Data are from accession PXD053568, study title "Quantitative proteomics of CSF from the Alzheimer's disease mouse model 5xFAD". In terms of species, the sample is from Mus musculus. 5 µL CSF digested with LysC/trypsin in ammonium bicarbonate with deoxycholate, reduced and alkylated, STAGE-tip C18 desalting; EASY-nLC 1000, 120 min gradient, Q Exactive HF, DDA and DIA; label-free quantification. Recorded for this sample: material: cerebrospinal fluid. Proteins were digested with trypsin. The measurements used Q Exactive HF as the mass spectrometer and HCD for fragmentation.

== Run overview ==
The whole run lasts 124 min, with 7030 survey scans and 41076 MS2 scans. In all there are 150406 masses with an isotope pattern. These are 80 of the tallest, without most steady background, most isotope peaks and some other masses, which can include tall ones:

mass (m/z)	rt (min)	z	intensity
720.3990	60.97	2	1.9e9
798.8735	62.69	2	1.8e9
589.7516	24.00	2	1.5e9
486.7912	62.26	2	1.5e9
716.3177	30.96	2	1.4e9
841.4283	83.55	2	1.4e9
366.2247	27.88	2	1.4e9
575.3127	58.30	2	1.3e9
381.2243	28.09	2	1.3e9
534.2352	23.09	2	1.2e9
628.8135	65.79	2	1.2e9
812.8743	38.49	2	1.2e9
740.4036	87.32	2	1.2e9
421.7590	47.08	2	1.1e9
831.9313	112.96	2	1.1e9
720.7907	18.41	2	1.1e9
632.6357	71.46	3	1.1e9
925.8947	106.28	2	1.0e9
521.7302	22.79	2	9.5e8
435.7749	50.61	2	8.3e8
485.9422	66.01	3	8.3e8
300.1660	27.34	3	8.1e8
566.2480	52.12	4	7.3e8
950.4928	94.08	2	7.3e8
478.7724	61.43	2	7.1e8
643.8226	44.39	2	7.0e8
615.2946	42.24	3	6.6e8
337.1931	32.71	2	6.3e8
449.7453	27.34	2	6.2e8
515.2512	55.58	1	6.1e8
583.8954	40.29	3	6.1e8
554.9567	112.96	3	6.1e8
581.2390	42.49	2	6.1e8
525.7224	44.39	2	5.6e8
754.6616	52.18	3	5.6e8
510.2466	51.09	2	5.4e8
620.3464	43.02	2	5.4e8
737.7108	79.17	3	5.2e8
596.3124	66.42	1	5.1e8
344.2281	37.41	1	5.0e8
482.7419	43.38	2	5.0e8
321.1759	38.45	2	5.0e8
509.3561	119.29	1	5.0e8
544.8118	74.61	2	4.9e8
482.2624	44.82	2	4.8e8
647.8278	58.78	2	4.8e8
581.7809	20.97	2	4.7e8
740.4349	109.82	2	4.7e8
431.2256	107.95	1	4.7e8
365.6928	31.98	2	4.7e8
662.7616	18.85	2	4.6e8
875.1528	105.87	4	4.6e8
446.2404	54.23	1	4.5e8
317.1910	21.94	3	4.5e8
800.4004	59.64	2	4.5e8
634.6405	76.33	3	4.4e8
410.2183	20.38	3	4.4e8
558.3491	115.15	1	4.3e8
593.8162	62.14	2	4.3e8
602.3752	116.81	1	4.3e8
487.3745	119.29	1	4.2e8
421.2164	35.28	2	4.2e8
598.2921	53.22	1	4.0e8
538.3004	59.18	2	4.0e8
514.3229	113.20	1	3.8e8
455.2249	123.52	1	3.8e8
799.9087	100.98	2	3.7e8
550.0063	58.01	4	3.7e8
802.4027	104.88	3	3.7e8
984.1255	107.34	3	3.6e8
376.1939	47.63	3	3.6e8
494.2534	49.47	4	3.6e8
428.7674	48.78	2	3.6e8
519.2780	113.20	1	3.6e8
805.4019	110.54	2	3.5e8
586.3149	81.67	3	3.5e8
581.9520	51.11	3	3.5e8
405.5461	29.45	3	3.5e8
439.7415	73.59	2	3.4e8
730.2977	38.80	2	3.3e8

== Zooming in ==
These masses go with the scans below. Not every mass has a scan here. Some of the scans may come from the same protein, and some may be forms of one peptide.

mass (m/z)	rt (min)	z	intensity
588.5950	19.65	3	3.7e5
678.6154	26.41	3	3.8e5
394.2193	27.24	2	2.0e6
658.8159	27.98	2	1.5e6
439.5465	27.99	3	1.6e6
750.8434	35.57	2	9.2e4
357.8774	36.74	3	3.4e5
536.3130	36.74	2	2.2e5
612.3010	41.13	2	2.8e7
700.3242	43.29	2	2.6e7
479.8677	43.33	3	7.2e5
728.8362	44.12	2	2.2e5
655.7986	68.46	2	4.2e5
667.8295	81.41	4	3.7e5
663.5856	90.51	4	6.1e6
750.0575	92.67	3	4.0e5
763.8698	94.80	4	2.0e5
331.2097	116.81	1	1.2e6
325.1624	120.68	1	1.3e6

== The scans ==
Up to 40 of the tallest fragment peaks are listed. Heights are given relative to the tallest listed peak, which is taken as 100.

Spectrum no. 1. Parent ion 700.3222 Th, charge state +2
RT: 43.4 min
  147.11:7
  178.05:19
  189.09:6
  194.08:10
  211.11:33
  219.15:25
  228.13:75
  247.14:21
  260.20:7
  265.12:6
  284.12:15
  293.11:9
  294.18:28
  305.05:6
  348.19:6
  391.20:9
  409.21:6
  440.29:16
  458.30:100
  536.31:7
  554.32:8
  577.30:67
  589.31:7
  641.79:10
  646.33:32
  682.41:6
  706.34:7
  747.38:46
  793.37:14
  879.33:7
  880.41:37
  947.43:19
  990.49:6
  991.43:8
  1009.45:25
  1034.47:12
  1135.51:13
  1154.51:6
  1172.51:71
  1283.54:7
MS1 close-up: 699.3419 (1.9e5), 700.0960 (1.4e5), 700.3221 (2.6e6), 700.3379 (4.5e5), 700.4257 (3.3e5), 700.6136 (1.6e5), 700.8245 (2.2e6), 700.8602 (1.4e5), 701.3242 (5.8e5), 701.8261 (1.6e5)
Top candidate: VQYESSEPADFK
Probability: 99%
What each peak is: 147.11 is y(1) | 211.11 is b(2)-NH3 | 228.13 is b(2) | 265.12 is internal YE-CO | 284.12 is internal PAD | 293.11 is internal YE | 294.18 is y(2) | 391.20 is b(3) | 409.21 is y(3) | 577.30 is y(5) | 641.79 is y(11)-H2O++ | 706.34 is y(6) | 793.37 is y(7) | 880.41 is y(8) | 991.43 is b(9) | 1009.45 is y(9) | 1154.51 is y(10)-H2O | 1172.51 is y(10) | 1283.54 is y(11)-NH3

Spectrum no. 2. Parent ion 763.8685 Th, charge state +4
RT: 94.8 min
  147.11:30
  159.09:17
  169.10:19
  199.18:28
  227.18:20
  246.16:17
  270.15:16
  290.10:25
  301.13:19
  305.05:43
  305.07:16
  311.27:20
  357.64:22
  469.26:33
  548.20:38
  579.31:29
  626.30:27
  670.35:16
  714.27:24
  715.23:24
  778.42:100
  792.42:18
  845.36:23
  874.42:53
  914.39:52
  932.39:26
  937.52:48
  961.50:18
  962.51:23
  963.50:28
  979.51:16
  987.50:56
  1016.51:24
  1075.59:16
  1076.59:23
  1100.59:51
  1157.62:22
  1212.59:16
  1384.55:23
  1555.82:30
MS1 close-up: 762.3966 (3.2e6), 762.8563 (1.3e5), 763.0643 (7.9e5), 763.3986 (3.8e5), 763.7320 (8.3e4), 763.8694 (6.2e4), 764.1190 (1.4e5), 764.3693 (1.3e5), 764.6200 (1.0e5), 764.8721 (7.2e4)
Top candidate: HYSC[+57.0215]PSLSYSSDLPATSVIITFHNEAR
Probability: 90%
What each peak is: 169.10 is internal PA | 199.18 is internal II-CO | 227.18 is internal II | 246.16 is y(2) | 270.15 is internal PAT | 290.10 is internal SSD | 301.13 is b(2) | 357.64 is b(6)-H2O++ | 548.20 is b(4) | 626.30 is y(5) | 714.27 is b(6)-H2O | 778.42 is y(14)++ | 845.36 is b(7) | 874.42 is y(7) | 914.39 is b(8)-H2O | 932.39 is b(8) | 979.51 is y(18)++ | 987.50 is y(8) | 1100.59 is y(9) | 1384.55 is b(12) | 1555.82 is y(14)

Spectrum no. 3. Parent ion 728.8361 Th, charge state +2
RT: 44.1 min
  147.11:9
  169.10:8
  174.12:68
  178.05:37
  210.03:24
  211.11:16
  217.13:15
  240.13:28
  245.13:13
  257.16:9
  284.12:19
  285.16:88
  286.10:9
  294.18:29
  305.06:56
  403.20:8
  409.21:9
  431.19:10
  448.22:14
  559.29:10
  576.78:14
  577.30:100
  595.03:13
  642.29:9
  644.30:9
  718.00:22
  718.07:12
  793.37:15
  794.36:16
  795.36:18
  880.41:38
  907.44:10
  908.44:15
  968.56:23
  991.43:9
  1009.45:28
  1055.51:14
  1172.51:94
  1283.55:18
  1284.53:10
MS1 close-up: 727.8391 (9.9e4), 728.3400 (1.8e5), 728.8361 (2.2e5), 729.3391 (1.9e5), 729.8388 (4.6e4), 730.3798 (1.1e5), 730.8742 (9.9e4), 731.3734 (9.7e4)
Relative to scan 1, this peptide measures about 57.03 Da heavier. Shared peaks include that scan's y(1), y(2), y(3), y(5), y(7), y(8), y(9) and y(10). Shifted by that mass: scan 1's b(2) to 285.16, b(3) to 448.22.
Top candidate: [+57.0215]-VQYESSEPADFK
Probability: 70%
What each peak is: 147.11 is y(1) | 169.10 is internal PA | 257.16 is a(2) | 284.12 is internal PAD | 285.16 is b(2) | 294.18 is y(2) | 409.21 is y(3) | 431.19 is b(3)-NH3 | 448.22 is b(3) | 559.29 is y(5)-H2O | 577.30 is y(5) | 793.37 is y(7) | 880.41 is y(8) | 991.43 is y(9)-H2O | 1009.45 is y(9) | 1172.51 is y(10) | 1283.55 is y(11)-NH3

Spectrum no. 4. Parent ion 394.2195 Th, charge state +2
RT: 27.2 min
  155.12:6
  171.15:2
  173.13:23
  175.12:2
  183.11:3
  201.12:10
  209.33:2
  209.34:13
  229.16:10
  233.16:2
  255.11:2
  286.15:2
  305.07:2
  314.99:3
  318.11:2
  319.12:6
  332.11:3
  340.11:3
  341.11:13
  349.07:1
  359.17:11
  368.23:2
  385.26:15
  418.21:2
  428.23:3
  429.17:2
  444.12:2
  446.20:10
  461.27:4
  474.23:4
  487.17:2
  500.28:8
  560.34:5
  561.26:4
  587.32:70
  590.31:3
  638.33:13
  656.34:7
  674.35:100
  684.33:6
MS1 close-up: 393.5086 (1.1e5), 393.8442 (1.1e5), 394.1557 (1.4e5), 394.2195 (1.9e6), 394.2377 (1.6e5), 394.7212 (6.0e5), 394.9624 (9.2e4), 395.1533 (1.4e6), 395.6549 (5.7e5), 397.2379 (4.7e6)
Top candidate: LSSDRPI
Probability: 99%
What each peak is: 173.13 is a(2) | 183.11 is b(2)-H2O | 201.12 is b(2) | 229.16 is y(2) | 359.17 is internal SDR | 368.23 is y(3)-NH3 | 385.26 is y(3) | 446.20 is internal SSDR | 500.28 is y(4) | 587.32 is y(5) | 638.33 is b(6)-H2O | 656.34 is b(6) | 674.35 is y(6)

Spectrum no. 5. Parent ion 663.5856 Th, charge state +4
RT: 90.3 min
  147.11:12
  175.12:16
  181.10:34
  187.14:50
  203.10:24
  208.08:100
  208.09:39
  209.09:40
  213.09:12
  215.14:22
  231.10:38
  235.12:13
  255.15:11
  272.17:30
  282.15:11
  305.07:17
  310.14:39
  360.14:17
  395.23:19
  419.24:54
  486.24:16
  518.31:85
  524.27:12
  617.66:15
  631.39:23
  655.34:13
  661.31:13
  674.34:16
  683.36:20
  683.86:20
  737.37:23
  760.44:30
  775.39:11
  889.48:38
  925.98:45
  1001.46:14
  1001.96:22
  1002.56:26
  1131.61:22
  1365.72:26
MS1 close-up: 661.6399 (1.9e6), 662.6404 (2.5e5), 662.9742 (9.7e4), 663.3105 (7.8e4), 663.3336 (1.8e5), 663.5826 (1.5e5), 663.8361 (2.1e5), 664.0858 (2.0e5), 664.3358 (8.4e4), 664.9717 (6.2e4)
Top candidate: EPTLTEEPMKEPHEIEEIVFPR as its M+1 isotope
Probability: 98%
What each peak is: 175.12 is y(1) | 187.14 is internal TL-CO | 203.10 is internal TE-CO | 209.09 is b(2)-H2O | 213.09 is internal TE-H2O | 215.14 is internal TL | 231.10 is internal TE | 235.12 is internal PH | 255.15 is y(2)-NH3 | 272.17 is y(2) | 310.14 is b(3)-H2O | 360.14 is internal TEE | 419.24 is y(3) | 486.24 is internal EPMK | 518.31 is y(4) | 524.27 is b(5)-H2O | 617.66 is y(15)+++ | 631.39 is y(5) | 683.36 is y(11)++ | 683.86 is y(11)++ isotope | 737.37 is y(18)+++ | 760.44 is y(6) | 889.48 is y(7) | 925.98 is y(15)++ | 1001.46 is b(17)-H2O++ | 1001.96 is b(17)-NH3++ | 1002.56 is y(8) | 1131.61 is y(9) | 1365.72 is y(11)

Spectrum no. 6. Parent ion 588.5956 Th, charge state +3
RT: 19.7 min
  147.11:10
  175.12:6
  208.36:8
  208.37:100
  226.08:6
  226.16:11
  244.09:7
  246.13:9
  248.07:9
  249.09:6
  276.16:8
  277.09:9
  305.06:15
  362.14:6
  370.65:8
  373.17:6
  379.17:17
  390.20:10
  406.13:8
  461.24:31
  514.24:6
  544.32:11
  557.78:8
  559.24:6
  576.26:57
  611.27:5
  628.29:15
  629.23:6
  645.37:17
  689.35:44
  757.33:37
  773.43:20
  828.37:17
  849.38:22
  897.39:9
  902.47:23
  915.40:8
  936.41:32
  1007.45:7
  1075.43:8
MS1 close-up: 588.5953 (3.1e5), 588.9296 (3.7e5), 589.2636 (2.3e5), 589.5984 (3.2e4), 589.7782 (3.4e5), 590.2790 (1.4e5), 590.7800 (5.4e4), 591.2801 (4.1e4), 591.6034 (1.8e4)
Top candidate: KPC[+57.0215]QNEASC[+57.0215]IDANEK
Probability: 99%
What each peak is: 147.11 is y(1) | 226.08 is internal NE-H2O | 226.16 is b(2) | 244.09 is internal NE | 248.07 is internal SC[+57.0215] | 276.16 is y(2) | 370.65 is b(6)-NH3++ | 373.17 is y(3)-NH3 | 379.17 is b(6)++ | 390.20 is y(3) | 461.24 is y(4) | 514.24 is b(4) | 559.24 is y(5)-NH3 | 576.26 is y(5) | 611.27 is b(5)-NH3 | 628.29 is b(5) | 629.23 is internal PC[+57.0215]QNE | 689.35 is y(6) | 757.33 is b(6) | 828.37 is b(7) | 849.38 is y(7) | 897.39 is b(8)-H2O | 915.40 is b(8) | 936.41 is y(8) | 1007.45 is y(9) | 1075.43 is b(9)

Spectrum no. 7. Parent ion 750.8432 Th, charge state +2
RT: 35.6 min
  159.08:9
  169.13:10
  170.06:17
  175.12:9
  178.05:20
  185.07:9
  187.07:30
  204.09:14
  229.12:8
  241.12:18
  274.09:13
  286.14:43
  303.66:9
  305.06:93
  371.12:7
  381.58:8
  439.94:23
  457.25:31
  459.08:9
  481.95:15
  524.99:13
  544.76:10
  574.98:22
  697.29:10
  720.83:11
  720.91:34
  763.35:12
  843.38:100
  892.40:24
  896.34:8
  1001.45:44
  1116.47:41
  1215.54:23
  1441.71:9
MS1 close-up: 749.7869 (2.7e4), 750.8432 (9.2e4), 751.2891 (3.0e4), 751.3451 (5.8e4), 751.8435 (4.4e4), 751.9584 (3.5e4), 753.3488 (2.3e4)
Top candidate: DAVVDGTPC[+57.0215]EPGQR
Probability: 99%
What each peak is: 159.08 is a(2) | 175.12 is y(1) | 187.07 is b(2) | 286.14 is b(3) | 457.25 is y(4) | 843.38 is y(7) | 1001.45 is y(9) | 1116.47 is y(10) | 1215.54 is y(11)

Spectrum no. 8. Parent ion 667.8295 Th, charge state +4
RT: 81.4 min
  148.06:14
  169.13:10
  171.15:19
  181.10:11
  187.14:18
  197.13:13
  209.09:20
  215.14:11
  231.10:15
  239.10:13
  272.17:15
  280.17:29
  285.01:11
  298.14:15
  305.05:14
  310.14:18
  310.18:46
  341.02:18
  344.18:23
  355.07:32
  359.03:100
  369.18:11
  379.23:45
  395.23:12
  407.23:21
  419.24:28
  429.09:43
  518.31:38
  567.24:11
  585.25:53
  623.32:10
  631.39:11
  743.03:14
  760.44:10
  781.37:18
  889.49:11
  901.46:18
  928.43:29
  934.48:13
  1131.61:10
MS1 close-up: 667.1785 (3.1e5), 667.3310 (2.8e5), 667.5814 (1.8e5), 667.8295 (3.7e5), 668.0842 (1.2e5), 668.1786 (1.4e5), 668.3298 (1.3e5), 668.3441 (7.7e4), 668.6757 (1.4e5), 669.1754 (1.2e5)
Top candidate: EPTLTEEPM[+15.9949]KEPHEIEEIVFPR as its M+2 isotope
Probability: 75%
Alternative assignments: EPTLTEEPMKEP[+15.9949]HEIEEIVFPR as its M+2 isotope (confidence 5%); EPTLTEEP[+15.9949]MKEPHEIEEIVFPR as its M+2 isotope (confidence 5%)
The doubt is over which residue is modified.
What each peak is (first sequence): 209.09 is b(2)-H2O | 272.17 is y(2) | 310.14 is b(3)-H2O | 419.24 is y(3) | 518.31 is y(4) | 631.39 is y(5) | 760.44 is y(6) | 889.49 is y(7) | 1131.61 is y(9)

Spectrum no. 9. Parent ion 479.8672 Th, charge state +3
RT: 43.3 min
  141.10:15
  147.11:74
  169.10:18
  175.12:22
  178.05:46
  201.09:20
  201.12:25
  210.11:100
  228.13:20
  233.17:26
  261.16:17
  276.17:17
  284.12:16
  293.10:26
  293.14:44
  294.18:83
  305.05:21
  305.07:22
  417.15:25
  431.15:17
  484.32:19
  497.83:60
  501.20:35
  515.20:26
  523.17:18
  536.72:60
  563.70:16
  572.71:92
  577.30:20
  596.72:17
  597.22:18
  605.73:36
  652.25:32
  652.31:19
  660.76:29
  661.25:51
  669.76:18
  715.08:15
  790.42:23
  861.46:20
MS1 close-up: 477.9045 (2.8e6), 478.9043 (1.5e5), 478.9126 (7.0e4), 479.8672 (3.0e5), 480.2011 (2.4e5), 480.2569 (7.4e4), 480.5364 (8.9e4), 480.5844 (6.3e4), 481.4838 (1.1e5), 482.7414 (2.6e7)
Top candidate: VQYESSEPADFK plus a calcium ion in place of two protons (+37.947 Da), site not determined
Probability: 40%
What each peak is: 147.11 is y(1) | 228.13 is b(2) | 276.17 is y(2)-H2O | 284.12 is internal PAD | 294.18 is y(2) | 515.20 is y(9)-H2O++ | 577.30 is y(5) | 596.72 is y(10)-H2O++ | 597.22 is y(10)-NH3++ | 605.73 is y(10)++ | 660.76 is y(11)-H2O++ | 661.25 is y(11)-NH3++ | 669.76 is y(11)++

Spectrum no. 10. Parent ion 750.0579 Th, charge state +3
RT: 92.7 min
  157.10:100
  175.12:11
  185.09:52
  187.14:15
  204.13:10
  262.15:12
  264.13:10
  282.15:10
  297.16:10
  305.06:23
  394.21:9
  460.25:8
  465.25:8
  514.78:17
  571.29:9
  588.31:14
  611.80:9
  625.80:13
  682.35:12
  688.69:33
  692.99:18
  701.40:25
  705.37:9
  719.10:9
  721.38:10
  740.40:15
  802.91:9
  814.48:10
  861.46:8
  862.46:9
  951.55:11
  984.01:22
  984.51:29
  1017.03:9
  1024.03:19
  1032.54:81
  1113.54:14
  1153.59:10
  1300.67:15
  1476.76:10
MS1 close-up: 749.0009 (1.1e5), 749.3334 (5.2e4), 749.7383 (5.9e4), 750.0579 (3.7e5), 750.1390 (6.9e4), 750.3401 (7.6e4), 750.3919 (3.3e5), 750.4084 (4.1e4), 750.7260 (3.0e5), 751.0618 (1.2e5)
Top candidate: SPPPAQAWLFSDHLIQQQGK
Probability: 99%
What each peak is: 157.10 is a(2) | 185.09 is b(2) | 204.13 is y(2) | 264.13 is b(3)-H2O | 282.15 is b(3) | 297.16 is internal PAQ | 394.21 is internal PPAQ | 460.25 is y(4) | 465.25 is internal PPAQA | 571.29 is y(5)-NH3 | 588.31 is y(5) | 688.69 is y(18)+++ | 701.40 is y(6) | 814.48 is y(7) | 951.55 is y(8) | 984.01 is y(17)++ | 984.51 is y(17)++ isotope | 1024.03 is y(18)-NH3++ | 1032.54 is y(18)++ | 1153.59 is y(10) | 1300.67 is y(11)

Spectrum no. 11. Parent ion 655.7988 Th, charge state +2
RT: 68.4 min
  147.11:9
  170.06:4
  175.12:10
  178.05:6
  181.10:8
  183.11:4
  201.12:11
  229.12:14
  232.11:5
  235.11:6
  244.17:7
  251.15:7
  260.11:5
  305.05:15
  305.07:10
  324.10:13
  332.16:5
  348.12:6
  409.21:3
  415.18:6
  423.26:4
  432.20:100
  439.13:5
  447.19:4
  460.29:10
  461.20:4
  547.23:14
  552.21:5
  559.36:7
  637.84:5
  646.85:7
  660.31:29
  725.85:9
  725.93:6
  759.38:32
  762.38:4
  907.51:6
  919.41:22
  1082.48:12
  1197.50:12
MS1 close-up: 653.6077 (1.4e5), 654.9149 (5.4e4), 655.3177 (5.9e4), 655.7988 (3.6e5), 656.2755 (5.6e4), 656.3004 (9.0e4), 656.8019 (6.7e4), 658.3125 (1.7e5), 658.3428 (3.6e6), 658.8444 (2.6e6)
Top candidate: IDYC[+57.0215]VLDPC[+57.0215]R
Probability: 99%
What each peak is: 175.12 is y(1) | 201.12 is a(2) | 229.12 is b(2) | 232.11 is internal C[+57.0215]V-CO | 260.11 is internal C[+57.0215]V | 324.10 is internal YC[+57.0215] | 415.18 is y(3)-NH3 | 432.20 is y(3) | 439.13 is internal DYC[+57.0215] | 547.23 is y(4) | 552.21 is b(4) | 660.31 is y(5) | 759.38 is y(6) | 919.41 is y(7) | 1082.48 is y(8) | 1197.50 is y(9)

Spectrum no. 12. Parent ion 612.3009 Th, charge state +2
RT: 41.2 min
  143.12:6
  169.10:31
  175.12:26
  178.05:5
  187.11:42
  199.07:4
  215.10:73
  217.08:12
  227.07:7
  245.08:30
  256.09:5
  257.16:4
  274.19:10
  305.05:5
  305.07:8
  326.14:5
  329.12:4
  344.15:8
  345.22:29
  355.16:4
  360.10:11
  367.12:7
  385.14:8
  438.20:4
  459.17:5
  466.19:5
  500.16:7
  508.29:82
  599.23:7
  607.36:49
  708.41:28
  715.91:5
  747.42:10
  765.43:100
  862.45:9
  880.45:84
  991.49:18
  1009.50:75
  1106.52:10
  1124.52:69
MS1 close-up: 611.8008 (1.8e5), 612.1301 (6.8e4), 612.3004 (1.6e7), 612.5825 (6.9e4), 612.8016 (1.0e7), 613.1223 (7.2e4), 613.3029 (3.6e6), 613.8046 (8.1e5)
Top candidate: VDEDGTVYAVR
Probability: 99%
What each peak is: 175.12 is y(1) | 187.11 is a(2) | 215.10 is b(2) | 217.08 is internal DE-CO | 227.07 is internal DE-H2O | 245.08 is internal DE | 257.16 is y(2)-NH3 | 274.19 is y(2) | 326.14 is b(3)-H2O | 344.15 is b(3) | 345.22 is y(3) | 360.10 is internal DED | 459.17 is b(4) | 508.29 is y(4) | 599.23 is b(6)-H2O | 607.36 is y(5) | 708.41 is y(6) | 747.42 is y(7)-H2O | 765.43 is y(7) | 862.45 is y(8)-H2O | 880.45 is y(8) | 991.49 is y(9)-H2O | 1009.50 is y(9) | 1106.52 is y(10)-H2O | 1124.52 is y(10)

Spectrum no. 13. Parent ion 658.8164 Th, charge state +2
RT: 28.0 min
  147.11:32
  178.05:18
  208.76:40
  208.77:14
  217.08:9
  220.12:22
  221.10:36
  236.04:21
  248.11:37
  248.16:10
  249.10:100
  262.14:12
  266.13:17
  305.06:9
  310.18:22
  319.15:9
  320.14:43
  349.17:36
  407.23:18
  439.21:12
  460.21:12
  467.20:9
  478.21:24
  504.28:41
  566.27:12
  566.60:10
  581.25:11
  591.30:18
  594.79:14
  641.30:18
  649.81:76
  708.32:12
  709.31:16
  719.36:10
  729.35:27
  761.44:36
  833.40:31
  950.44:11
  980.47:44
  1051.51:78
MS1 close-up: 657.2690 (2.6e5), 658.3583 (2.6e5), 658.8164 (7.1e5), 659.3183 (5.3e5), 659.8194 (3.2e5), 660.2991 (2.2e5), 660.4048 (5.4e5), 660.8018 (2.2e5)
Top candidate: QHAFNQLESDK
Probability: 99%
What each peak is: 147.11 is y(1) | 217.08 is internal ES | 248.11 is b(2)-H2O | 249.10 is b(2)-NH3 | 262.14 is y(2) | 266.13 is b(2) | 319.15 is b(3)-H2O | 320.14 is b(3)-NH3 | 349.17 is y(3) | 460.21 is y(4)-H2O | 467.20 is b(4)-NH3 | 478.21 is y(4) | 581.25 is b(5)-NH3 | 591.30 is y(5) | 594.79 is y(10)++ | 649.81 is prec-H2O++ | 708.32 is b(6)-H2O | 709.31 is b(6)-NH3 | 719.36 is y(6) | 833.40 is y(7) | 950.44 is b(8)-H2O | 980.47 is y(8) | 1051.51 is y(9)

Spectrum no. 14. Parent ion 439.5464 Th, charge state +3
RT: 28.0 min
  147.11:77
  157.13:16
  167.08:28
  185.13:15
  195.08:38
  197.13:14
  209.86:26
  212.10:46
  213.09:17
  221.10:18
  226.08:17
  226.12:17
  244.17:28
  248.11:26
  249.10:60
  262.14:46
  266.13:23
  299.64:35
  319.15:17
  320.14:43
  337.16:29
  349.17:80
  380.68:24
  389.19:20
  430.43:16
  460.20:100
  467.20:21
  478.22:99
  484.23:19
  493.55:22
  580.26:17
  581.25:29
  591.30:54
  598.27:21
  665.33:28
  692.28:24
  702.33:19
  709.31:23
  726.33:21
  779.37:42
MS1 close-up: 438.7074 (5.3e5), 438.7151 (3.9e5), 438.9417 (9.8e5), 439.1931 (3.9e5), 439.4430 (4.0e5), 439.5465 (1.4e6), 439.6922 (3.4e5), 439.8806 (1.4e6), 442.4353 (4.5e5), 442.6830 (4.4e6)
The same neutral mass as scan 13, at another charge and at about the same time. Shared peaks include scan 13's b(2), y(1), y(2), y(3), y(4) and y(5).
Top candidate: QHAFNQLESDK
Probability: 99%
What each peak is: 147.11 is y(1) | 248.11 is b(2)-H2O | 249.10 is b(2)-NH3 | 262.14 is y(2) | 266.13 is b(2) | 299.64 is b(5)++ | 319.15 is b(3)-H2O | 320.14 is b(3)-NH3 | 337.16 is b(3) | 349.17 is y(3) | 460.20 is y(4)-H2O | 467.20 is b(4)-NH3 | 478.22 is y(4) | 484.23 is b(4) | 580.26 is b(5)-H2O | 581.25 is b(5)-NH3 | 591.30 is y(5) | 598.27 is b(5) | 702.33 is y(6)-NH3 | 709.31 is b(6)-NH3 | 726.33 is b(6)

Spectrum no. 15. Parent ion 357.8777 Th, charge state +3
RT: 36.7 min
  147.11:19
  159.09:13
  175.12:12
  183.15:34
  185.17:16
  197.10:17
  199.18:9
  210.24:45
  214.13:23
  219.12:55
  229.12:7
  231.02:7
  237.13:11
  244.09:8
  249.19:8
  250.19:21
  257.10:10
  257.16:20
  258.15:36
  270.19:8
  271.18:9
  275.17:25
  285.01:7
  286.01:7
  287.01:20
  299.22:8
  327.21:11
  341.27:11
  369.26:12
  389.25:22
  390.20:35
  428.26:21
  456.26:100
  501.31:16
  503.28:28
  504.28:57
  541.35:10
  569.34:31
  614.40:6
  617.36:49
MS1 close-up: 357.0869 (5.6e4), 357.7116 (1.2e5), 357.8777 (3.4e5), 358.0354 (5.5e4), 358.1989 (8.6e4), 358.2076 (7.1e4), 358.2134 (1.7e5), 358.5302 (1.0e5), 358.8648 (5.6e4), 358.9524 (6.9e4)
Top candidate: GRIEIIDQK
Probability: 99%
What each peak is: 147.11 is y(1) | 197.10 is b(2)-NH3 | 214.13 is b(2) | 257.16 is y(2)-H2O | 258.15 is y(2)-NH3 | 275.17 is y(2) | 299.22 is a(3) | 327.21 is b(3) | 390.20 is y(3) | 428.26 is a(4) | 456.26 is b(4) | 503.28 is y(4) | 541.35 is a(5) | 569.34 is b(5)

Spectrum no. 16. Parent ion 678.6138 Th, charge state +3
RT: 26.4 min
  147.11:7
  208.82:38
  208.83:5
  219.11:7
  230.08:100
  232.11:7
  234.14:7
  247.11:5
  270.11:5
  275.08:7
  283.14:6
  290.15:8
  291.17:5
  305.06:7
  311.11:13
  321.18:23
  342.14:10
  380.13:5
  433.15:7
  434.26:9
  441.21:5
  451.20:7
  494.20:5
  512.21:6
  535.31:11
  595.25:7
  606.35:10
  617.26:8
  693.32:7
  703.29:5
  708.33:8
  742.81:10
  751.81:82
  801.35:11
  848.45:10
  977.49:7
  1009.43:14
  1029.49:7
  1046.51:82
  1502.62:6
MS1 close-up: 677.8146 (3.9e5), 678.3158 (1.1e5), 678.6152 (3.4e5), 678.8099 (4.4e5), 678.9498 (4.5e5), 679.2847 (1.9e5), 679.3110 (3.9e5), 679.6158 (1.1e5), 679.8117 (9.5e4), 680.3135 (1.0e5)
Top candidate: ASNC[+57.0215]VPGDSHSNDLEC[+57.0215]SGK
Probability: 99%
What each peak is: 147.11 is y(1) | 270.11 is internal PGD | 291.17 is y(3) | 433.15 is b(4) | 451.20 is y(4) | 494.20 is internal PGDSH | 617.26 is y(11)++ | 693.32 is y(6) | 703.29 is y(13)++ | 742.81 is y(14)-H2O++ | 751.81 is y(14)++ | 801.35 is y(15)++ | 1009.43 is y(9) | 1502.62 is y(14)

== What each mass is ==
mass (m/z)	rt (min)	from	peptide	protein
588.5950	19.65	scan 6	KPC[+57.0215]QNEASC[+57.0215]IDANEK	Dner
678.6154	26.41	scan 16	ASNC[+57.0215]VPGDSHSNDLEC[+57.0215]SGK	Dner
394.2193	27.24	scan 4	LSSDRPI	Galnt16
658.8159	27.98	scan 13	QHAFNQLESDK	Galnt16
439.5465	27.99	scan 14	QHAFNQLESDK	Galnt16
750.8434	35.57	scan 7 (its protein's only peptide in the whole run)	DAVVDGTPC[+57.0215]EPGQR	Papln (rests on one peptide)
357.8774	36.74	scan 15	GRIEIIDQK	Cd84
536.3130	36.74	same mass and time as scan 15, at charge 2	GRIEIIDQK	Cd84
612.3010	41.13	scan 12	VDEDGTVYAVR	Cdh2
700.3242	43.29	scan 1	VQYESSEPADFK	Cdh2
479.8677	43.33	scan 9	VQYESSEPADFK with a calcium ion in place of two protons (+37.947 Da) (unlocalised) (only a guess)	Cdh2, if the peptide is right
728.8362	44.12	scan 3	[+57.0215]-VQYESSEPADFK (uncertain)	Cdh2, if the peptide is right
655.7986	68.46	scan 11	IDYC[+57.0215]VLDPC[+57.0215]R	Dner
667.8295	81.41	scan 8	EPTLTEEPM[+15.9949]KEPHEIEEIVFPR as its M+2 isotope (site uncertain)	Cdh2
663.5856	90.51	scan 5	EPTLTEEPMKEPHEIEEIVFPR as its M+1 isotope	Cdh2
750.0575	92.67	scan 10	SPPPAQAWLFSDHLIQQQGK	Galnt16
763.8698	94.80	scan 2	HYSC[+57.0215]PSLSYSSDLPATSVIITFHNEAR	Galnt16
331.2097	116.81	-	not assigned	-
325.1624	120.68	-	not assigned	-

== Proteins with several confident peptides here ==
- Scans 1, 5, 8 and 12: 3 peptides of Cadherin-2 (Cdh2, P15116). These scans cover residues 69-91 and 124-145 of its 906 residues. Scans 3 and 9 may belong here too.
- Scans 2, 4, 10, 13 and 14: 4 peptides of Polypeptide N-acetylgalactosaminyltransferase 16 (Galnt16, Q9JJ61). These scans cover residues 88-105, 110-136 and 466-485 of its 558 residues.
- Scans 6, 11 and 16: 3 peptides of Delta and Notch-like epidermal growth factor-related receptor (Dner, Q8JZM4). These scans cover residues 304-322, 356-370 and 393-402 of its 737 residues.